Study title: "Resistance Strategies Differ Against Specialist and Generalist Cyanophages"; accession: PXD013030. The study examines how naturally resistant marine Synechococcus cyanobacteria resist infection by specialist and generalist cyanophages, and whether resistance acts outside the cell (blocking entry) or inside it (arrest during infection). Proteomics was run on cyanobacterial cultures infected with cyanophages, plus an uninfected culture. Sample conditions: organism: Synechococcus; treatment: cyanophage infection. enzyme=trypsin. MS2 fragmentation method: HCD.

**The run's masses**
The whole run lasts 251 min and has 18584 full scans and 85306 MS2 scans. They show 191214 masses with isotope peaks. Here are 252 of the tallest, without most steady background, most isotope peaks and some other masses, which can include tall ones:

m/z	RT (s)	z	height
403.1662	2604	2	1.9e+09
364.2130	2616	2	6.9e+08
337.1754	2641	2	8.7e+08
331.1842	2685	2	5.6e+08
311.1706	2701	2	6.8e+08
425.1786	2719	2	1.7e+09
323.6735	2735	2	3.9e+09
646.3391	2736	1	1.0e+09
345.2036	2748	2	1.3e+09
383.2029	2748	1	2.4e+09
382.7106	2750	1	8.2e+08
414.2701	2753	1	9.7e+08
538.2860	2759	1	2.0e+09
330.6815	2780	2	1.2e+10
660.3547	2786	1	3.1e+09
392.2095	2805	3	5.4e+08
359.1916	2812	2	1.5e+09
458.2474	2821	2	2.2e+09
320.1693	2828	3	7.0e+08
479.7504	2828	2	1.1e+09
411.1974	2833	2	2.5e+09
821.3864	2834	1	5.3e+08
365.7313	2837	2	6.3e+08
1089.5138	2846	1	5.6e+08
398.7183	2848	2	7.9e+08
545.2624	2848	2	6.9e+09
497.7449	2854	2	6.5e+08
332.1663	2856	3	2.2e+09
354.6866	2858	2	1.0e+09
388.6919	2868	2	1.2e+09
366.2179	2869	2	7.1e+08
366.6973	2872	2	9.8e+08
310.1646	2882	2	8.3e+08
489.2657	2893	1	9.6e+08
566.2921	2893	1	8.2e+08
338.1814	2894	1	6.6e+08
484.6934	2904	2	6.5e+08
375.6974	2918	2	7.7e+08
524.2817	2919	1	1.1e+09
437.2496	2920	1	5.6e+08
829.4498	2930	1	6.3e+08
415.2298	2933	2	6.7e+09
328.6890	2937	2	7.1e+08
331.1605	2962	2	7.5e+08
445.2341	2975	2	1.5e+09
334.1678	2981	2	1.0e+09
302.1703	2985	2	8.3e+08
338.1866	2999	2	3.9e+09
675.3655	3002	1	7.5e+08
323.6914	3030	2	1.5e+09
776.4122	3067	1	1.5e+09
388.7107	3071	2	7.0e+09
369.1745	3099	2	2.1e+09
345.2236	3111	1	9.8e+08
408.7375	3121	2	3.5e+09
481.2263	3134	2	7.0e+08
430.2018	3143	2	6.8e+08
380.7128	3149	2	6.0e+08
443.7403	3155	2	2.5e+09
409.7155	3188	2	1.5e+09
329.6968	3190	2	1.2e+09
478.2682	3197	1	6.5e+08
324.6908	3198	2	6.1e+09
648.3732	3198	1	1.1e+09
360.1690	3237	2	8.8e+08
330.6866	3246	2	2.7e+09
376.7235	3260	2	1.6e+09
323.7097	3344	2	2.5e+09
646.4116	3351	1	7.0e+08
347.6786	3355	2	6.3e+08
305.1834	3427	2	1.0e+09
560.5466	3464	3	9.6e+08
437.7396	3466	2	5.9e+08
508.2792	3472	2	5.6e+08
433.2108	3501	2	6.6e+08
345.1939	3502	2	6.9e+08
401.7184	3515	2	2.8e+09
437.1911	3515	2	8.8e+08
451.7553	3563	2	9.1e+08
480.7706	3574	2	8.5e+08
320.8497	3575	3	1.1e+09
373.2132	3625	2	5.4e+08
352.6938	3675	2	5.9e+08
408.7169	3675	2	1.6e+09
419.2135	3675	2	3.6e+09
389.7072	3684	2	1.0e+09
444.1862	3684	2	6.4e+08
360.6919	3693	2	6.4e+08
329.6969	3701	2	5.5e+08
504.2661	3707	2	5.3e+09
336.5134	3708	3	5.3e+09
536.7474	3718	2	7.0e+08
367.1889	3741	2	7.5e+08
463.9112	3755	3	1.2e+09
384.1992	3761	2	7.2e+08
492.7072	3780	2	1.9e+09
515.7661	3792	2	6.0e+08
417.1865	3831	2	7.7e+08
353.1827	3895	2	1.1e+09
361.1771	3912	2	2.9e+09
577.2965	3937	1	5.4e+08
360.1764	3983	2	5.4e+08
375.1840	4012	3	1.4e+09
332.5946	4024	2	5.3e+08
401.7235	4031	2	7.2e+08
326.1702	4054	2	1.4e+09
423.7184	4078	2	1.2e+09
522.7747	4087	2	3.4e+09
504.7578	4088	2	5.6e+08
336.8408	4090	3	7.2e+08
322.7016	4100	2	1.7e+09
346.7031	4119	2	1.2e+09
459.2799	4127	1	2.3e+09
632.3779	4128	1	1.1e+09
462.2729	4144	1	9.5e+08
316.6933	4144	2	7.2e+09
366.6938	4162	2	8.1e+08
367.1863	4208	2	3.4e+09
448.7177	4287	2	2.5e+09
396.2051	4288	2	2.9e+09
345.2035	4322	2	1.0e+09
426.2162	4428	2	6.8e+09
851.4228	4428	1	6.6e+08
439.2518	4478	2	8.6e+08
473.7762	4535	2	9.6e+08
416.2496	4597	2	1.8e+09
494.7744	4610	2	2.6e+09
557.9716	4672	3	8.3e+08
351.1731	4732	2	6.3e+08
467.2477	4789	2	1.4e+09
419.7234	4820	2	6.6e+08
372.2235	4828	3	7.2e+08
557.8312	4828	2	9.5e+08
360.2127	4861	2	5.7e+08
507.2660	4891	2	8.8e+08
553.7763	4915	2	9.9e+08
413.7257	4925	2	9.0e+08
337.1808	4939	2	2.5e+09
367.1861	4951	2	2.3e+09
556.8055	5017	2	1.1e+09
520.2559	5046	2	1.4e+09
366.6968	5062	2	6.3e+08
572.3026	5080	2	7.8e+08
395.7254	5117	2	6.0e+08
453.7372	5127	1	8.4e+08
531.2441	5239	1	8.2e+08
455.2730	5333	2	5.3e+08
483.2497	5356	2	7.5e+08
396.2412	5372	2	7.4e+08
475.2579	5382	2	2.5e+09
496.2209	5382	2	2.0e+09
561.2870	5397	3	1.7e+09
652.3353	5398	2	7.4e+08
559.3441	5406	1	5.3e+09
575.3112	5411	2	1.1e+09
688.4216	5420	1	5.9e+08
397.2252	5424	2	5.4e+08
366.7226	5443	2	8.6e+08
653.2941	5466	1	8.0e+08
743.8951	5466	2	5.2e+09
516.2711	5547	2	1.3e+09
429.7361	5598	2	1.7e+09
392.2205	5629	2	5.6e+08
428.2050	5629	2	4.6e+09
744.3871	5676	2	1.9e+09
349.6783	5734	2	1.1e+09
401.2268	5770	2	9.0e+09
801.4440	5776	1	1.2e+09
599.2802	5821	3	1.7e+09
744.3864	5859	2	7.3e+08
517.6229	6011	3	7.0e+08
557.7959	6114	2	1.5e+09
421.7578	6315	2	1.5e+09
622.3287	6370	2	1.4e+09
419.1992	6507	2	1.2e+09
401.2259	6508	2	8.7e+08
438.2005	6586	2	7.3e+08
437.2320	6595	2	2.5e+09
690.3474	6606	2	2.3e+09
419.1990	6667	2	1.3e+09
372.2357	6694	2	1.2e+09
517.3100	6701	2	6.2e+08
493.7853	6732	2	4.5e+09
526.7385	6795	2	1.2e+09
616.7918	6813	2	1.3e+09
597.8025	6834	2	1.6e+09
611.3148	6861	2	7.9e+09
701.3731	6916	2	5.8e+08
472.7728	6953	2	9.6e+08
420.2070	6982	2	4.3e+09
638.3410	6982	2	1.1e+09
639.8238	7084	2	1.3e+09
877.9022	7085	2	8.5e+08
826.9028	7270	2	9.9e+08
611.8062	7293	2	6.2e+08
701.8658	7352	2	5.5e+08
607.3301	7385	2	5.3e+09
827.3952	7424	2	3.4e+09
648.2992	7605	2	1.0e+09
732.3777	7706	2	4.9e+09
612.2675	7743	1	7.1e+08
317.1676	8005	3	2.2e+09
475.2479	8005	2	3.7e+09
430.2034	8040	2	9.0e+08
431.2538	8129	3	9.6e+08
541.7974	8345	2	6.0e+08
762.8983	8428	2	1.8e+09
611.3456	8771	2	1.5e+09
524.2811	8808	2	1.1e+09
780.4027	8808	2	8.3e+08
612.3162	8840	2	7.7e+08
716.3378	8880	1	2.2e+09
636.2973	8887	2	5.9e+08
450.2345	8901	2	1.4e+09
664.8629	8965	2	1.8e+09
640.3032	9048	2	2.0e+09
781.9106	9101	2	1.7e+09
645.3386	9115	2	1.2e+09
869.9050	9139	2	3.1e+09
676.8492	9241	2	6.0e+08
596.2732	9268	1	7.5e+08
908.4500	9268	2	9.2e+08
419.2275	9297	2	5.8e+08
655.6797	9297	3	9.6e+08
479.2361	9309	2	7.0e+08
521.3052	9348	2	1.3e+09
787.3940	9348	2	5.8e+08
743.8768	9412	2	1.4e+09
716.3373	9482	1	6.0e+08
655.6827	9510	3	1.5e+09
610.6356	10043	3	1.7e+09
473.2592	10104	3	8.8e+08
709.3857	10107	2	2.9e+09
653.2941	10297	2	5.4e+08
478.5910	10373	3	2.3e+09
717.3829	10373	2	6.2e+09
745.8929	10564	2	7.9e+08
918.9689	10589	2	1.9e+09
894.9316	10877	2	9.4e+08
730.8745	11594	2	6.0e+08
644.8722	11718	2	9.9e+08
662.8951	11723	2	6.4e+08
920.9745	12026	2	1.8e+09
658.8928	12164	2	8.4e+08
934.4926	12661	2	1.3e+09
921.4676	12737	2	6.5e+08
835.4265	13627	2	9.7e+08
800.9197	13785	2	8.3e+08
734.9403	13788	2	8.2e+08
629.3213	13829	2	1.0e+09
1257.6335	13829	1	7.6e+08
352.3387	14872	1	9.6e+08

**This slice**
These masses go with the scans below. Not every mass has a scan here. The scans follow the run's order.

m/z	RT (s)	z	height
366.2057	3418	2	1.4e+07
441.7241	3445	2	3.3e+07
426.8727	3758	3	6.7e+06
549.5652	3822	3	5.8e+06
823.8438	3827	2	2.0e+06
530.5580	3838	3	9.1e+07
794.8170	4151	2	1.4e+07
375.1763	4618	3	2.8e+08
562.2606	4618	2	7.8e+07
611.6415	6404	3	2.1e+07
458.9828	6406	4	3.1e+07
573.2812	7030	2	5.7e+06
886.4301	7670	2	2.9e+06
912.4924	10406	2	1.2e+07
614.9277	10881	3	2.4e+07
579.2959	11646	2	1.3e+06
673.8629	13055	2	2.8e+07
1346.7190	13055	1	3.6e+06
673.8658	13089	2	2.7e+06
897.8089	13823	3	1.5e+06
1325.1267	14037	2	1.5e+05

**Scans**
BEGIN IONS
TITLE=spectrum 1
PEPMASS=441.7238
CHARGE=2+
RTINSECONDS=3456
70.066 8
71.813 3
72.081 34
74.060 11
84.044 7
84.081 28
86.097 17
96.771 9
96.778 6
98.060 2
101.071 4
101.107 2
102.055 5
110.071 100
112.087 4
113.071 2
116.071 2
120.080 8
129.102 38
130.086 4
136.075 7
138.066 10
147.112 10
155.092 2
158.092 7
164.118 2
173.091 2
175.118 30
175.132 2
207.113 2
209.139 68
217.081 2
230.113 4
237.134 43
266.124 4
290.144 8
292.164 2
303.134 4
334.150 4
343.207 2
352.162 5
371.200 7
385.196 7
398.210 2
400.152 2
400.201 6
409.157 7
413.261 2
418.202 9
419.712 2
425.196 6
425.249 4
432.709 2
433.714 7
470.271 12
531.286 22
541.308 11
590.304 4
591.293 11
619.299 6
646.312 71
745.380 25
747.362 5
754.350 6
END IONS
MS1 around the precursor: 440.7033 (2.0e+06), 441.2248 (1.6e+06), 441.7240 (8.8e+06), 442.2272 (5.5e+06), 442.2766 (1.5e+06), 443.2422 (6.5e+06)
Fragment matches:
175.118,y1
418.202,y4
531.286,y5
646.312,y6
745.380,y7
237.134,b2
352.162,b3
290.144,b6²⁺
158.092,y1-NH3
334.150,b3-H2O
209.139,a2
72.081,imm(V)
84.044,imm(E-H2O)
86.097,imm(L/I)
102.055,imm(E)
110.071,imm(H)
112.087,imm(R-NH3)
Matches:
1. HVDLGGER [0.99]

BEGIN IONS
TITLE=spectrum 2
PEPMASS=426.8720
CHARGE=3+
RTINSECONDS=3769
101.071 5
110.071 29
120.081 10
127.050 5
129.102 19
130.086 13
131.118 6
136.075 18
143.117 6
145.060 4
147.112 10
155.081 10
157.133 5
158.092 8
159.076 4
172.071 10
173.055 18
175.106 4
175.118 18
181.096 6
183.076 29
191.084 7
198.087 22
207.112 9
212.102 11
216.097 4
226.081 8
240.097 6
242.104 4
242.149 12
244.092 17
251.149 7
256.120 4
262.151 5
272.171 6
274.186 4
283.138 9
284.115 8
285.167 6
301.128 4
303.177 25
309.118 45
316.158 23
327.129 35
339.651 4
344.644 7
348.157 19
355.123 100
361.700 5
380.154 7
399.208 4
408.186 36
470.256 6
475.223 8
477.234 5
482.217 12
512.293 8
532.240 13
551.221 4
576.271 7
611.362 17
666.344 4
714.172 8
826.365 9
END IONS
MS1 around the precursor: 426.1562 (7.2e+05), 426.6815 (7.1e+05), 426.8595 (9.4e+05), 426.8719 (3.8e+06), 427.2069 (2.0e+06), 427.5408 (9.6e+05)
Fragment matches:
175.118,y1
303.177,y2
475.223,y4
576.271,y5
826.365,y7
482.217,y8²⁺
158.092,y1-NH3
285.167,y2-H2O
175.106,a2
101.071,imm(Q)
110.071,imm(H)
136.075,imm(Y)
Matches:
1. TTIHSYTGDQR [0.90]

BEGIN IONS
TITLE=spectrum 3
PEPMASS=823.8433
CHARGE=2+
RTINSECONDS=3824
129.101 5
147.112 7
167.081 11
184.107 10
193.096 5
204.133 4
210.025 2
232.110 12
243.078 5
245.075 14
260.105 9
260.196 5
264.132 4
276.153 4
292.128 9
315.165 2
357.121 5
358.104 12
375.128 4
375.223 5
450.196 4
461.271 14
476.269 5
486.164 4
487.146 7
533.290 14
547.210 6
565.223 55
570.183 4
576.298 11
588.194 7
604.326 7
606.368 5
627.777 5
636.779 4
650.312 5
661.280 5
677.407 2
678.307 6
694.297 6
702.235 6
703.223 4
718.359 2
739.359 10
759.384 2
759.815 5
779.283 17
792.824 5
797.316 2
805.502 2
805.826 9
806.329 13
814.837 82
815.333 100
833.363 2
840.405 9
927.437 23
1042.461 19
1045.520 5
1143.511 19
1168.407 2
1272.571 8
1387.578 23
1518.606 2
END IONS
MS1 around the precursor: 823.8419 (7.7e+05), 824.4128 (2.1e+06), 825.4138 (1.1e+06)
Fragment matches:
147.112,y1
276.153,y2
461.271,y3
576.298,y4
739.359,y5
840.405,y6
927.437,y7
1042.461,y8
1143.511,y9
1272.571,y10
636.779,y10²⁺
1387.578,y11
694.297,y11²⁺
1518.606,y12
759.815,y12²⁺
260.105,b2
375.128,b3
129.101,y1-H2O
627.777,y10-H2O²⁺
243.078,b2-NH3
357.121,b3-H2O
358.104,b3-NH3
486.164,b4-H2O
487.146,b4-NH3
588.194,b5-NH3
702.235,b6-H2O
703.223,b6-NH3
1168.407,b10-H2O
232.110,a2
814.837,precursor-H2O²⁺
815.333,precursor-NH3²⁺
245.075,int(DE)
315.165,int(K[+57.0215]E)
Matches:
1. QMDETDSTYDK[+57.0215]EK [0.55]
2. QMDETDSTYDKE[+57.0215]K [0.15]

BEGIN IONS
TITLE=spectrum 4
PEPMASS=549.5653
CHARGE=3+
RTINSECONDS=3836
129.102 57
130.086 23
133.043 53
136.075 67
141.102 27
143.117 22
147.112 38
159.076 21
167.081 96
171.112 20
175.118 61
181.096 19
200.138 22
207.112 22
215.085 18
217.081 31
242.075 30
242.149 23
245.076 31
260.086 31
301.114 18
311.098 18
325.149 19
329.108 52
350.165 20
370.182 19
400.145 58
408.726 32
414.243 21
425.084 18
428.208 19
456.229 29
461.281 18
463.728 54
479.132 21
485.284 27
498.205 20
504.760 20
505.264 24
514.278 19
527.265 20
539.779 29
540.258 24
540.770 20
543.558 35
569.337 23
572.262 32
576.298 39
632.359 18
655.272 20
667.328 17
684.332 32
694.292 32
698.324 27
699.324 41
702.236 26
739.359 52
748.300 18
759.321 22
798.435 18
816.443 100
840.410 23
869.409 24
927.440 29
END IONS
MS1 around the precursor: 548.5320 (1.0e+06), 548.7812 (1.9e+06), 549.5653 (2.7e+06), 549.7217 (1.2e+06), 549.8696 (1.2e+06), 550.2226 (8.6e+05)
Fragment matches:
147.112,y1
576.298,y4
739.359,y5
370.182,y5²⁺
840.410,y6
927.440,y7
572.262,y9²⁺
694.292,y11²⁺
129.102,y1-H2O
130.086,y1-NH3
702.236,b6-H2O
543.558,precursor-H2O³⁺
136.075,imm(Y)
Matches:
1. QMDETDSTYDK[+57.0215]EK [0.55]
2. QMDETDSTYDKE[+57.0215]K [0.10]
3. QMDETDSTYD[+57.0215]KEK [0.10]

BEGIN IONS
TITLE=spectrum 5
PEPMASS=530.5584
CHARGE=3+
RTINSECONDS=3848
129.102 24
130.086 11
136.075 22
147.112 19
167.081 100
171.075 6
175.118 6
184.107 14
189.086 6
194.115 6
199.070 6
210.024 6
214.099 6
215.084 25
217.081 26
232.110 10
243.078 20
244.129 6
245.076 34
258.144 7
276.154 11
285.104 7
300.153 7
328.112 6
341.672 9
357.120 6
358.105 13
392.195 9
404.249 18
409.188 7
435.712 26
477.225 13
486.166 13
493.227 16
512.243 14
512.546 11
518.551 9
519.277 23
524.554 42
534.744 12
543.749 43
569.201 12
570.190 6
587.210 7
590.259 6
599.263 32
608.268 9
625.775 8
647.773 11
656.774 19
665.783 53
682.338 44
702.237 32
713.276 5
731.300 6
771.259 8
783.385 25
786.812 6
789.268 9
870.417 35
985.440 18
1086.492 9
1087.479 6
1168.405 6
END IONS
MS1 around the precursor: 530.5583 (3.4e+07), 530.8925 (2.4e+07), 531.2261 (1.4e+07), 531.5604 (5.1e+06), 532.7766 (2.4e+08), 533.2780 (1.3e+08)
Fragment matches:
147.112,y1
276.154,y2
404.249,y3
519.277,y4
682.338,y5
341.672,y5²⁺
783.385,y6
392.195,y6²⁺
870.417,y7
435.712,y7²⁺
985.440,y8
493.227,y8²⁺
1086.492,y9
543.749,y9²⁺
608.268,y10²⁺
665.783,y11²⁺
731.300,y12²⁺
129.102,y1-H2O
130.086,y1-NH3
258.144,y2-H2O
194.115,y3-NH3²⁺
534.744,y9-H2O²⁺
599.263,y10-H2O²⁺
656.774,y11-H2O²⁺
243.078,b2-NH3
357.120,b3-H2O
358.105,b3-NH3
486.166,b4-H2O
587.210,b5-H2O
702.237,b6-H2O
789.268,b7-H2O
1168.405,b10-H2O
713.276,b12-H2O²⁺
232.110,a2
524.554,precursor-H2O³⁺
171.075,int(ST-H2O)
189.086,int(ST)
199.070,int(TD-H2O)
217.081,int(TD)
244.129,int(DK)
245.076,int(DE)
136.075,imm(Y)
Matches:
1. QMDETDSTYDKEK [0.99]

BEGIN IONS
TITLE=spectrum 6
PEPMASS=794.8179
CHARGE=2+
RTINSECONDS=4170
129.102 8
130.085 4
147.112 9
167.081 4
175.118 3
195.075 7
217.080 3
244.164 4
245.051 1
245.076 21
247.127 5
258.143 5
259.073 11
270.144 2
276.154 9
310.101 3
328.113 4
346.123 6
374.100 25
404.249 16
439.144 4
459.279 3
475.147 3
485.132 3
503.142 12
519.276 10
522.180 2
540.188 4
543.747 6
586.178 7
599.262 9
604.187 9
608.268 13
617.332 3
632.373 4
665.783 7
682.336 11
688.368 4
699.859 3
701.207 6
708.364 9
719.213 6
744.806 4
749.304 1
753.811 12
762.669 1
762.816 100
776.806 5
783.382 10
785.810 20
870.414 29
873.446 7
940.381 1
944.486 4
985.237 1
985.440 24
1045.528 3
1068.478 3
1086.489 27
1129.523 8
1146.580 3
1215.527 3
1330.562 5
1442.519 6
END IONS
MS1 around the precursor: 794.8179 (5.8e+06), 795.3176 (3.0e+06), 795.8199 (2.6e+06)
Against scan 5, this peptide measures about 1.03 Da lighter. Shared peaks include scan 5's y5, y6, y7, y8, y9, y9²⁺, y10²⁺ and y11²⁺.
Fragment matches:
147.112,y1
276.154,y2
404.249,y3
519.276,y4
682.336,y5
783.382,y6
870.414,y7
985.440,y8
1086.489,y9
543.747,y9²⁺
1215.527,y10
608.268,y10²⁺
1330.562,y11
665.783,y11²⁺
259.073,b2
374.100,b3
503.142,b4
604.187,b5
719.213,b6
1442.519,b12
129.102,y1-H2O
130.085,y1-NH3
258.143,y2-H2O
1068.478,y9-H2O
599.262,y10-H2O²⁺
195.075,b2-CH4SO
310.101,b3-CH4SO
439.144,b4-CH4SO
485.132,b4-H2O
540.188,b5-CH4SO
586.178,b5-H2O
701.207,b6-H2O
475.147,a4
762.816,precursor-CH4SO²⁺
785.810,precursor-H2O²⁺
217.080,int(TD)
245.076,int(DE)
328.113,int(DET-H2O)
346.123,int(DET)
Matches:
1. [-17.0265]-QM[+15.9949]DETDSTYDKEK [0.99]

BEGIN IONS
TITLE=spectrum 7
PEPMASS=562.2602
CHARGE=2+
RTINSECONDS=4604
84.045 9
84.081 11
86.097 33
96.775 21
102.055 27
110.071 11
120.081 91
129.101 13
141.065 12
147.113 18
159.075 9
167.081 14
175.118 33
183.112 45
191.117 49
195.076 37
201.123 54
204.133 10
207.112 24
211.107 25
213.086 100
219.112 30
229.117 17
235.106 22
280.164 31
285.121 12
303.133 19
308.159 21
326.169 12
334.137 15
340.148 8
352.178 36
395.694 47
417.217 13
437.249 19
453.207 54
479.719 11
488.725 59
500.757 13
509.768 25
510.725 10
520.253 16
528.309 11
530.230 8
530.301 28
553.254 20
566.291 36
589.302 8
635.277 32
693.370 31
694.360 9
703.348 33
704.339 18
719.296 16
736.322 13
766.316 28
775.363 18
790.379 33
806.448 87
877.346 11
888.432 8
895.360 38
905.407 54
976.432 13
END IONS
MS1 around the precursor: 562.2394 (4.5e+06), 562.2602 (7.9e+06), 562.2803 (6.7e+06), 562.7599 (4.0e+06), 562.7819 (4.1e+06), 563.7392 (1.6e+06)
Fragment matches:
175.118,y1
437.249,y3
566.291,y4
703.348,y5
352.178,y5²⁺
790.379,y6
395.694,y6²⁺
905.407,y7
453.207,y7²⁺
488.725,y8²⁺
219.112,b2
334.137,b3
479.719,y8-H2O²⁺
191.117,a2
553.254,precursor-H2O²⁺
84.045,imm(E-H2O)
102.055,imm(E)
110.071,imm(H)
120.081,imm(F)
Matches:
1. FADSHEYVR [0.99]

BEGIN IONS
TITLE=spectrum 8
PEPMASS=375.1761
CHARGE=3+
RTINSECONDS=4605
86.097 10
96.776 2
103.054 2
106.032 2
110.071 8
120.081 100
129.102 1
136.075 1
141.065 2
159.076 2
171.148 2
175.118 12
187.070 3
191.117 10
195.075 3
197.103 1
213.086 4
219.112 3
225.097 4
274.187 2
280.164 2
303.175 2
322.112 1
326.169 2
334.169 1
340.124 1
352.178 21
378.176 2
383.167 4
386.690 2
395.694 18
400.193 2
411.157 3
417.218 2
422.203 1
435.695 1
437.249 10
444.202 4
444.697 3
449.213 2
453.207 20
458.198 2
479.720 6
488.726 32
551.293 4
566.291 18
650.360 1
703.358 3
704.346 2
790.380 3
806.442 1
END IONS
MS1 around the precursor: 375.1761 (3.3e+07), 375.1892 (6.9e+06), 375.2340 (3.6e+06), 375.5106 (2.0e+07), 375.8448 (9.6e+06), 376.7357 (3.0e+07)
The same neutral mass as scan 7, in a different charge state and at about the same time. Shared peaks include scan 7's y1, y3, y4, y5²⁺, y6, y6²⁺, y7²⁺ and y8²⁺.
Fragment matches:
175.118,y1
274.187,y2
437.249,y3
566.291,y4
352.178,y5²⁺
790.380,y6
395.694,y6²⁺
453.207,y7²⁺
488.726,y8²⁺
219.112,b2
386.690,y6-H2O²⁺
444.202,y7-H2O²⁺
444.697,y7-NH3²⁺
479.720,y8-H2O²⁺
191.117,a2
159.076,int(AD-CO)
187.070,int(AD)
197.103,int(SH-CO)
225.097,int(SH)
322.112,int(DSH-H2O)
340.124,int(DSH)
411.157,int(ADSH)
110.071,imm(H)
120.081,imm(F)
136.075,imm(Y)
Matches:
1. FADSHEYVR [0.99]

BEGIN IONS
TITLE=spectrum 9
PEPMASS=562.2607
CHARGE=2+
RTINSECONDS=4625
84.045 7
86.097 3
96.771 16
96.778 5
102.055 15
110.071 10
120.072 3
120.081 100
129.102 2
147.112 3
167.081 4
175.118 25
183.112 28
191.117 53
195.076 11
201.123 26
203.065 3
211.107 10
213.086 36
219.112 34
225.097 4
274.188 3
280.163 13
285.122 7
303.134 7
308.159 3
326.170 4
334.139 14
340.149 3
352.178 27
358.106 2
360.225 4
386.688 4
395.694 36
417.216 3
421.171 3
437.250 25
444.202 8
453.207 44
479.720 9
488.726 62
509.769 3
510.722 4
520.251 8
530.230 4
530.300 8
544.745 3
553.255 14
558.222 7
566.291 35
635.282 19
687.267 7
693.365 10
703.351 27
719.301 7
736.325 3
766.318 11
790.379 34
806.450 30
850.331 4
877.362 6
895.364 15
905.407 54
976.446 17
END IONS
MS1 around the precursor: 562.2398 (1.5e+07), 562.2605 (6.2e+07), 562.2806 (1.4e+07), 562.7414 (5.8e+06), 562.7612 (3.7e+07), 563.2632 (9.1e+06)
Same neutral mass as scan 8, at another charge and at about the same time. Recurring here: that scan's y2, y3, y4, y5²⁺, y6, y6²⁺, y7²⁺ and y8²⁺.
Fragment matches:
175.118,y1
274.188,y2
437.250,y3
566.291,y4
703.351,y5
352.178,y5²⁺
790.379,y6
395.694,y6²⁺
905.407,y7
453.207,y7²⁺
976.446,y8
488.726,y8²⁺
219.112,b2
334.139,b3
421.171,b4
558.222,b5
687.267,b6
850.331,b7
386.688,y6-H2O²⁺
444.202,y7-H2O²⁺
479.720,y8-H2O²⁺
191.117,a2
530.230,a5
553.255,precursor-H2O²⁺
203.065,int(DS)
225.097,int(SH)
84.045,imm(E-H2O)
102.055,imm(E)
110.071,imm(H)
120.081,imm(F)
Matches:
1. FADSHEYVR [0.99]

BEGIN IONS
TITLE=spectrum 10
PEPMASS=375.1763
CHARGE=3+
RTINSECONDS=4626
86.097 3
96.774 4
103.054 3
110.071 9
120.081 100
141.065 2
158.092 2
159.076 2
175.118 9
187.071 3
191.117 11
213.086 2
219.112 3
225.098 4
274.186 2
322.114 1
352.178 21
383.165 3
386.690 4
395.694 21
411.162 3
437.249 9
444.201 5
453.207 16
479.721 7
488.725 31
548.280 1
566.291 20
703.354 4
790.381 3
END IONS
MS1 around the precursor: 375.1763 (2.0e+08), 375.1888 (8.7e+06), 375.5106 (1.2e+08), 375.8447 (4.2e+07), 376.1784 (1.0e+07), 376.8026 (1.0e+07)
The same neutral mass as scan 9, in a different charge state and at about the same time. Shared peaks include scan 9's y3, y4, y5, y5²⁺, y6, y6²⁺, y7²⁺ and y8²⁺.
Fragment matches:
175.118,y1
274.186,y2
437.249,y3
566.291,y4
703.354,y5
352.178,y5²⁺
790.381,y6
395.694,y6²⁺
453.207,y7²⁺
488.725,y8²⁺
219.112,b2
158.092,y1-NH3
548.280,y4-H2O
386.690,y6-H2O²⁺
444.201,y7-H2O²⁺
479.721,y8-H2O²⁺
191.117,a2
159.076,int(AD-CO)
187.071,int(AD)
225.098,int(SH)
411.162,int(ADSH)
110.071,imm(H)
120.081,imm(F)
Matches:
1. FADSHEYVR [0.99]

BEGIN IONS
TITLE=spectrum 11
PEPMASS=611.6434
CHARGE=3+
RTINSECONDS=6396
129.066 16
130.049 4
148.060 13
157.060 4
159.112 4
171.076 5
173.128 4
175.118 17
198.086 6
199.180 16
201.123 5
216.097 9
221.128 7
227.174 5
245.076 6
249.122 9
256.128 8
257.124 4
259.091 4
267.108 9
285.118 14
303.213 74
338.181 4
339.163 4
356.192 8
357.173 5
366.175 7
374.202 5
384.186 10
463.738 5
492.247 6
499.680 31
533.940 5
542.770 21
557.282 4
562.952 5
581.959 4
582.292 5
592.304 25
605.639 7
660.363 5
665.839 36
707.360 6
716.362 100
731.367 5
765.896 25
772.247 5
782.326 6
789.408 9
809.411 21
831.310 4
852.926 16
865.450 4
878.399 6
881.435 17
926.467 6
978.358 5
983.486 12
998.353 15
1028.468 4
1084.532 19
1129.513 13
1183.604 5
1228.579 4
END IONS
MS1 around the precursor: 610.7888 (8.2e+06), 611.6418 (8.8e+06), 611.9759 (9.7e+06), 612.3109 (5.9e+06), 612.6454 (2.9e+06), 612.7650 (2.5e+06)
Fragment matches:
175.118,y1
303.213,y2
660.363,y5
789.408,y6
926.467,y7
463.738,y7²⁺
983.486,y8
492.247,y8²⁺
1084.532,y9
542.770,y9²⁺
1183.604,y10
592.304,y10²⁺
665.839,y11²⁺
716.362,y12²⁺
765.896,y13²⁺
809.411,y14²⁺
852.926,y15²⁺
881.435,y16²⁺
129.066,b2
216.097,b3
707.360,y12-H2O²⁺
198.086,b3-H2O
285.118,b4-H2O
384.186,b5-H2O
731.367,b8-H2O
605.639,precursor-H2O³⁺
173.128,int(VT-CO)
201.123,int(VT)
221.128,int(TF-CO)
249.122,int(TF)
259.091,int(EE)
267.108,int(HE)
Matches:
1. AGSSVTFVTGHEEIDKR [0.99]

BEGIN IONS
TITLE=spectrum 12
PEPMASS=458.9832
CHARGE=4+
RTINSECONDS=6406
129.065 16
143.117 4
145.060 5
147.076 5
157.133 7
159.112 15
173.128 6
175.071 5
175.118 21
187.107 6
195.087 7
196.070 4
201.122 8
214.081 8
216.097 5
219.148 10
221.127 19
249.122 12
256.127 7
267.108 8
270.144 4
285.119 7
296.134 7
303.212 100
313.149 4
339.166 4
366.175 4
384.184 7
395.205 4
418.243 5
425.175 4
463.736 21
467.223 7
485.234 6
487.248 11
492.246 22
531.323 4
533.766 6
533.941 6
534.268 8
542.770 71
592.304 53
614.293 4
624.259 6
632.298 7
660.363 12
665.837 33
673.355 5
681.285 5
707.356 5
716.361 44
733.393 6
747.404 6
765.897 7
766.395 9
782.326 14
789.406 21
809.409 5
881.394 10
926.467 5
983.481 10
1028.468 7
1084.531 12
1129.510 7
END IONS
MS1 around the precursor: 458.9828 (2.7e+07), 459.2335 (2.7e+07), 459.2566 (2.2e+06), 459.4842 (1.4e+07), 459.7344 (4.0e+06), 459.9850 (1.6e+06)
Same neutral mass as scan 11, in a different charge state and at about the same time. The peaks in common include that scan's y8²⁺, y9, y9²⁺, y10²⁺, y11²⁺, y12²⁺, y13²⁺ and y14²⁺.
Fragment matches:
175.118,y1
303.212,y2
418.243,y3
531.323,y4
660.363,y5
789.406,y6
395.205,y6²⁺
926.467,y7
463.736,y7²⁺
983.481,y8
492.246,y8²⁺
1084.531,y9
542.770,y9²⁺
592.304,y10²⁺
665.837,y11²⁺
716.361,y12²⁺
765.897,y13²⁺
809.409,y14²⁺
129.065,b2
216.097,b3
533.766,y9-H2O²⁺
707.356,y12-H2O²⁺
285.119,b4-H2O
384.184,b5-H2O
485.234,b6-H2O
632.298,b7-H2O
145.060,int(GS)
147.076,int(SS-CO)
159.112,int(SV-CO)
173.128,int(VT-CO)
175.071,int(SS)
187.107,int(SV)
195.087,int(GH)
201.122,int(VT)
221.127,int(TF-CO)
249.122,int(TF)
267.108,int(HE)
296.134,int(TGH)
425.175,int(TGHE)
766.395,y13²⁺ 13C
Matches:
1. AGSSVTFVTGHEEIDKR [0.99]

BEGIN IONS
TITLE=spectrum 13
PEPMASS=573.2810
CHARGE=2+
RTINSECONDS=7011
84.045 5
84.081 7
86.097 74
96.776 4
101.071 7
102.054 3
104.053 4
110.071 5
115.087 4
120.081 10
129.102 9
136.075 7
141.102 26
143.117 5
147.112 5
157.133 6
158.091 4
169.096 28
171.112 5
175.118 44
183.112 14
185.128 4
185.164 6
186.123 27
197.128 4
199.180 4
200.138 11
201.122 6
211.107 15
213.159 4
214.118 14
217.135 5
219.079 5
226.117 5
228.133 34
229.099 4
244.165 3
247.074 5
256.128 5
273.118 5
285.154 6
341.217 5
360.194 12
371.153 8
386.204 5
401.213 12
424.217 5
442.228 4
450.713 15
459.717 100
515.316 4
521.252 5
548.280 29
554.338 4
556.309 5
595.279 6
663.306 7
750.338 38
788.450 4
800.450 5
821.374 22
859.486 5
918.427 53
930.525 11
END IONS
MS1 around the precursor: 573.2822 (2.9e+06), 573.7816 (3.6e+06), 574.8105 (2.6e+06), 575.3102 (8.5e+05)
Fragment matches:
175.118,y1
401.213,y3
548.280,y4
663.306,y5
750.338,y6
821.374,y7
918.427,y8
459.717,y8²⁺
228.133,b2
158.091,y1-NH3
450.713,y8-H2O²⁺
211.107,b2-NH3
200.138,a2
141.102,int(PA-CO)
169.096,int(PA)
256.128,int(PAS)
371.153,int(PASD)
84.045,imm(E-H2O)
86.097,imm(L/I)
102.054,imm(E)
120.081,imm(F)
Matches:
1. LNPASDFPER [0.99]

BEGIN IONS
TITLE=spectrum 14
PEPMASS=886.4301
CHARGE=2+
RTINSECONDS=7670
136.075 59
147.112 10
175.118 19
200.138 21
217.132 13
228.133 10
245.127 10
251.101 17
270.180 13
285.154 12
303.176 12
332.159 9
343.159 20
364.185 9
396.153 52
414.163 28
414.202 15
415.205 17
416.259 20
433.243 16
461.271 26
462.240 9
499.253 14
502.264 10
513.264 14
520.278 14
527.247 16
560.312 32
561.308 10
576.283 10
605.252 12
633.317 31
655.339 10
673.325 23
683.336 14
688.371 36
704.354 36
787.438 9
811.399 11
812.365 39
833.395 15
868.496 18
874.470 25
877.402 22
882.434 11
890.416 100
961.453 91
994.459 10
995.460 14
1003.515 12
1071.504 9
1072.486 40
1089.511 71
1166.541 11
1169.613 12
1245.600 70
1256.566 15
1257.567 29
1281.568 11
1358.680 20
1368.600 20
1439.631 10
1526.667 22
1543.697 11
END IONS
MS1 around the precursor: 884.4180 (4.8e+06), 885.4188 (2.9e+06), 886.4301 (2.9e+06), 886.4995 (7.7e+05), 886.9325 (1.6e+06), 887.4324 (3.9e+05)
Fragment matches:
147.112,y1
461.271,y4
633.317,y6
704.354,y7
833.395,y8
890.416,y9
251.101,b2
414.163,b3
527.247,b4
655.339,b5
396.153,b3-H2O
499.253,a4
364.185,int(SYL)
136.075,imm(Y)
Matches:
1. YSYLKQ[+0.9840]PGEAGDSQVK picked at isotope +1 [0.80]
2. YSYLKQPGEAGDSQVK picked at isotope +2 [0.10]

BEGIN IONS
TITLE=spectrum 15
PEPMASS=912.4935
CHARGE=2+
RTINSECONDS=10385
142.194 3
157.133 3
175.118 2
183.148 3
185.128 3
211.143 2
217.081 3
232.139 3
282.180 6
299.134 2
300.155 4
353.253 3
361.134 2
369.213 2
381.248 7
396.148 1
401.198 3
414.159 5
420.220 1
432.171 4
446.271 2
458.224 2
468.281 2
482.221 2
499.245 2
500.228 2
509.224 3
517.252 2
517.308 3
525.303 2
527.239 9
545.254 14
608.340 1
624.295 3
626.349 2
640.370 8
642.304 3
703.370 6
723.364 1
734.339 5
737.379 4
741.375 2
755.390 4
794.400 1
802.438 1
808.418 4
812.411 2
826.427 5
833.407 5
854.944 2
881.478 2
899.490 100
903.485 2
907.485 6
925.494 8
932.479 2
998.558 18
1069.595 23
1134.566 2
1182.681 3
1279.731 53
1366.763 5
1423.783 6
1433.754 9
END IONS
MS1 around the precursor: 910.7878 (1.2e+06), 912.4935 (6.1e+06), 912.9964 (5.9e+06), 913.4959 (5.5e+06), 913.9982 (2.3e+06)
Fragment matches:
175.118,y1
232.139,y2
446.271,y4
517.308,y5
703.370,y7
802.438,y8
899.490,y9
998.558,y10
1069.595,y11
1182.681,y12
1279.731,y13
640.370,y13²⁺
1366.763,y14
1423.783,y15
185.128,b2
300.155,b3
401.198,b4
458.224,b5
545.254,b6
642.304,b7
755.390,b8
826.427,b9
925.494,b10
881.478,y9-H2O
527.239,b6-H2O
624.295,b7-H2O
737.379,b8-H2O
808.418,b9-H2O
907.485,b10-H2O
157.133,a2
903.485,precursor-H2O²⁺
183.148,int(PI-CO)
211.143,int(PI)
217.081,int(DT)
282.180,int(PIA)
361.134,int(DTGS)
369.213,int(SPIA)
381.248,int(PIAV)
Matches:
1. ALDTGSPIAVPVGEATLGR [0.99]

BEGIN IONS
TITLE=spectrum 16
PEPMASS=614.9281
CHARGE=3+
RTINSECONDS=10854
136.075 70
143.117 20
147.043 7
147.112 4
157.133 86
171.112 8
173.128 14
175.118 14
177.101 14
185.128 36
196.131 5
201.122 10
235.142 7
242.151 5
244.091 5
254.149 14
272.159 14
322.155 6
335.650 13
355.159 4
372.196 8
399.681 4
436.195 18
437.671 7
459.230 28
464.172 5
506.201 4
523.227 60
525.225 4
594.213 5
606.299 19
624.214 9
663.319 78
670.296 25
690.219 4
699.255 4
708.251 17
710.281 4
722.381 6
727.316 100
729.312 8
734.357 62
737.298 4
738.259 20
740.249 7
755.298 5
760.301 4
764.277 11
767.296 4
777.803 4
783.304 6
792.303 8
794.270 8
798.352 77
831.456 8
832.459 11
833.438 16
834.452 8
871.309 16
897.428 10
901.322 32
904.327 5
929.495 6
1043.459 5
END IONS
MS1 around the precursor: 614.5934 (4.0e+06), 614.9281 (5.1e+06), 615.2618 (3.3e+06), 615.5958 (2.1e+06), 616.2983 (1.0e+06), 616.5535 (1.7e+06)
Fragment matches: none
Matches: unassigned

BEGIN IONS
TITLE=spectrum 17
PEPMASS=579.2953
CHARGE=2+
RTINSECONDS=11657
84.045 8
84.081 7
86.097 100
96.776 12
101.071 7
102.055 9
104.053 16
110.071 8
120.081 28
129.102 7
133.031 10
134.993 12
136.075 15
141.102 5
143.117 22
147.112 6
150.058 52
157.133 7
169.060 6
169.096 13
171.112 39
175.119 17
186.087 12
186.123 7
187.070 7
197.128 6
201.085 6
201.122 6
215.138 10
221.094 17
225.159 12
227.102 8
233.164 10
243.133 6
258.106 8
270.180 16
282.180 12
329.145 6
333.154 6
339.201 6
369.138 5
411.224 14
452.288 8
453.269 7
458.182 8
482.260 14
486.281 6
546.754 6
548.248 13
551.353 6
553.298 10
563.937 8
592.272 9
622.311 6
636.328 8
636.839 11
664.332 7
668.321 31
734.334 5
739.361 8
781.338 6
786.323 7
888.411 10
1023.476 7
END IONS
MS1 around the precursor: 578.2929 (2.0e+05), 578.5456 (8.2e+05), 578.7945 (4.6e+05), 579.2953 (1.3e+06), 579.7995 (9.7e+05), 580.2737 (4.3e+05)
Fragment matches: none
Matches: none found

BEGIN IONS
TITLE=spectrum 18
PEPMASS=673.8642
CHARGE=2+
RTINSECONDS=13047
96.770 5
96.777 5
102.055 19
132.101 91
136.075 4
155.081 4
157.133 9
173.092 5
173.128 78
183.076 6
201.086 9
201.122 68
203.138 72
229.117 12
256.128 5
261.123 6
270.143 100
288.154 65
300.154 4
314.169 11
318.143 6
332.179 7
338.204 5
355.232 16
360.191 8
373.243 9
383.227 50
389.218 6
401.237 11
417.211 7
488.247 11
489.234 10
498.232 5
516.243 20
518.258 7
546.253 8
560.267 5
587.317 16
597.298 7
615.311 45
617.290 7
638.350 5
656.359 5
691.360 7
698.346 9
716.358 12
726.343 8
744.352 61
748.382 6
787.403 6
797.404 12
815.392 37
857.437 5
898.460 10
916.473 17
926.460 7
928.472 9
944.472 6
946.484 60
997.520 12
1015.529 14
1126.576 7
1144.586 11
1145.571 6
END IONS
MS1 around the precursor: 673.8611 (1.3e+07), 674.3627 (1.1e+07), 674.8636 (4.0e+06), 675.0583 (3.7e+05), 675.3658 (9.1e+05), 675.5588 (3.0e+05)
Fragment matches:
132.101,y1
203.138,y2
332.179,y3
691.360,y6
748.382,y7
946.484,y9
201.122,b2
288.154,b3
401.237,b4
656.359,b7
916.473,b9
1015.529,b10
1144.586,b11
314.169,y3-H2O
928.472,y9-H2O
270.143,b3-H2O
383.227,b4-H2O
638.350,b7-H2O
898.460,b9-H2O
997.520,b10-H2O
1126.576,b11-H2O
173.128,a2
373.243,a4
155.081,int(GP)
173.092,int(EA-CO)
183.076,int(EA-H2O)
201.086,int(EA)
229.117,int(VE)
256.128,int(PTG)
261.123,int(PY)
300.154,int(VEA)
318.143,int(GPY)
360.191,int(PYV)
417.211,int(GPYV)
489.234,int(PYVE)
516.243,int(PTGPY)
560.267,int(PYVEA)
615.311,int(PTGPYV)
102.055,imm(E)
136.075,imm(Y)
Matches:
1. SLSLPTGPYVEAL [0.99]

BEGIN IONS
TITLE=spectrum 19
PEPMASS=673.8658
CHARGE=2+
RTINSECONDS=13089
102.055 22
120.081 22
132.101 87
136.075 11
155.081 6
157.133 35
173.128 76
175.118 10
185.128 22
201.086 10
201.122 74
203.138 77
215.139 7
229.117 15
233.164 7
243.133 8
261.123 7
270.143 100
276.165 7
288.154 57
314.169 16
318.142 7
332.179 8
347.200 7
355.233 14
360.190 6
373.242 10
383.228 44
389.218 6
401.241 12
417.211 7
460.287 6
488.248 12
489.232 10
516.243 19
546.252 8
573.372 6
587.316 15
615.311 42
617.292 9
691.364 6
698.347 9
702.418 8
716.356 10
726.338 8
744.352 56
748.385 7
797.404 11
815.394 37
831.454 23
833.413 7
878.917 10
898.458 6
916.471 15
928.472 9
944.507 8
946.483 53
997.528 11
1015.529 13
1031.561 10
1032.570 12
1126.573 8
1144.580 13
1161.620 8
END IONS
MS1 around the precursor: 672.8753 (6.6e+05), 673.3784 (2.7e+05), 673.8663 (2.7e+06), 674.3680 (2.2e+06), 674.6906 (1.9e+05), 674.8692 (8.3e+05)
The same precursor as scan 18. Recurring here: scan 18's b9, b11, y1, y2, y3, y6, y7 and y9.
Fragment matches:
132.101,y1
203.138,y2
332.179,y3
691.364,y6
748.385,y7
946.483,y9
201.122,b2
288.154,b3
401.241,b4
916.471,b9
1144.580,b11
185.128,y2-H2O
314.169,y3-H2O
928.472,y9-H2O
270.143,b3-H2O
383.228,b4-H2O
898.458,b9-H2O
997.528,b10-H2O
1126.573,b11-H2O
173.128,a2
373.242,a4
155.081,int(GP)
201.086,int(EA)
229.117,int(VE)
261.123,int(PY)
318.142,int(GPY)
360.190,int(PYV)
417.211,int(GPYV)
489.232,int(PYVE)
516.243,int(PTGPY)
615.311,int(PTGPYV)
102.055,imm(E)
136.075,imm(Y)
Matches:
1. SLSLPTGPYVEAL [0.99]

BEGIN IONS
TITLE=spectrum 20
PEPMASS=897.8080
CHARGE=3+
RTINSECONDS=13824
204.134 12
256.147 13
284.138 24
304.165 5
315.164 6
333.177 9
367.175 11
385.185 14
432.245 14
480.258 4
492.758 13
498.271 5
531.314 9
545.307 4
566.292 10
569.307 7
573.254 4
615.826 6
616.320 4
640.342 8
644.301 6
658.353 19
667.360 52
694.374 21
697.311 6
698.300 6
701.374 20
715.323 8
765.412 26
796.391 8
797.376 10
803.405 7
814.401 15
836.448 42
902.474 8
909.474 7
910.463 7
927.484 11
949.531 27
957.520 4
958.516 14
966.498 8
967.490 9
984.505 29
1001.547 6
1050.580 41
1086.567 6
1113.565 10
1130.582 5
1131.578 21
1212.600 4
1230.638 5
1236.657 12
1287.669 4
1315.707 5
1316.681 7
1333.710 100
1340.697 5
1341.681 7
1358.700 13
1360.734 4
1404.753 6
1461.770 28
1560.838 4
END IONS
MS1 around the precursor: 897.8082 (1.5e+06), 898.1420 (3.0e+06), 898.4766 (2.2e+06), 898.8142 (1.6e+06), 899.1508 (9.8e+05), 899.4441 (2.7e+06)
Fragment matches:
204.134,y2
333.177,y3
432.245,y4
531.314,y5
694.374,y6
765.412,y7
836.448,y8
949.531,y9
1050.580,y10
1236.657,y11
1333.710,y12
667.360,y12²⁺
1404.753,y13
1461.770,y14
1560.838,y15
573.254,b6
644.301,b7
814.401,b9
927.484,b10
984.505,b11
1131.578,b12
1230.638,b13
1287.669,b14
1358.700,b15
315.164,y3-H2O
1315.707,y12-H2O
1316.681,y12-NH3
658.353,y12-H2O²⁺
698.300,b8-NH3
796.391,b9-H2O
797.376,b9-NH3
909.474,b10-H2O
910.463,b10-NH3
966.498,b11-H2O
967.490,b11-NH3
1113.565,b12-H2O
1340.697,b15-H2O
1341.681,b15-NH3
284.138,int(PW)
304.165,int(GFV)
367.175,int(PWT-H2O)
385.185,int(PWT)
498.271,int(PWTL)
569.307,int(PWTLA)
640.342,int(PWTLAA)
Matches:
1. SSVGNQAAVLGFVGAPWTLAAYVVEGK [0.99]

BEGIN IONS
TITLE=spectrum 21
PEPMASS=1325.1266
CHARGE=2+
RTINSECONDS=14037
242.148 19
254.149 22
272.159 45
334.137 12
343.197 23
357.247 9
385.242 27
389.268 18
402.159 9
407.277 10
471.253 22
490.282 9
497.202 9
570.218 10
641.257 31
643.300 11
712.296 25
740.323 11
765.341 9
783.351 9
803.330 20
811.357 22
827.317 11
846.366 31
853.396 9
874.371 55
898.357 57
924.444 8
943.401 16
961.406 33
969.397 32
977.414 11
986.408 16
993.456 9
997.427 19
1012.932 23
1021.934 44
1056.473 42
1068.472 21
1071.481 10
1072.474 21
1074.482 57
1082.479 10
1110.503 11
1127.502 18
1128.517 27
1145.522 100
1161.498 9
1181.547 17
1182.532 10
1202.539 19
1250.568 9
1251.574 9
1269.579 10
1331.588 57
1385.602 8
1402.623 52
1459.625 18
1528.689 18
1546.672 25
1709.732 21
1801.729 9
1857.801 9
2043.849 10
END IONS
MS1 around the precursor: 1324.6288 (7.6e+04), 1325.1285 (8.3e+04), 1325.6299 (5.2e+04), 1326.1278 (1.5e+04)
Fragment matches:
490.282,y5
242.148,b3
343.197,b4
471.253,b5
643.300,b7
803.330,b8
1161.498,b12
272.159,y3-H2O
1072.474,b11-H2O
Matches:
1. AAVTQGDC[+57.0215]SSLAGEAGSYFDAVISAIS picked at isotope +2 [0.80]

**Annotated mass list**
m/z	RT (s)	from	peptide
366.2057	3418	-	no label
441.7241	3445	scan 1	HVDLGGER
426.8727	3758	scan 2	TTIHSYTGDQR
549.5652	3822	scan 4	QMDETDSTYDK[+57.0215]EK (uncertain)
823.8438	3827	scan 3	QMDETDSTYDK[+57.0215]EK (uncertain)
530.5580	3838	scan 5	QMDETDSTYDKEK
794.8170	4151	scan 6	[-17.0265]-QM[+15.9949]DETDSTYDKEK
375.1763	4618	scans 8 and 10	FADSHEYVR
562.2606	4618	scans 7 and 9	FADSHEYVR
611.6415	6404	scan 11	AGSSVTFVTGHEEIDKR
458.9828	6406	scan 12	AGSSVTFVTGHEEIDKR
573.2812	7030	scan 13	LNPASDFPER
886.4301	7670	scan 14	YSYLKQ[+0.9840]PGEAGDSQVK picked at isotope +1 (uncertain)
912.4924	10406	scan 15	ALDTGSPIAVPVGEATLGR
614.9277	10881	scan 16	no label
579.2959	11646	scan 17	no label
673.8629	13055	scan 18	SLSLPTGPYVEAL
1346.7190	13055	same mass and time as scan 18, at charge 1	SLSLPTGPYVEAL
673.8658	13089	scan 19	SLSLPTGPYVEAL
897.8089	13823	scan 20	SSVGNQAAVLGFVGAPWTLAAYVVEGK
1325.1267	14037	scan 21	AAVTQGDC[+57.0215]SSLAGEAGSYFDAVISAIS picked at isotope +2 (uncertain)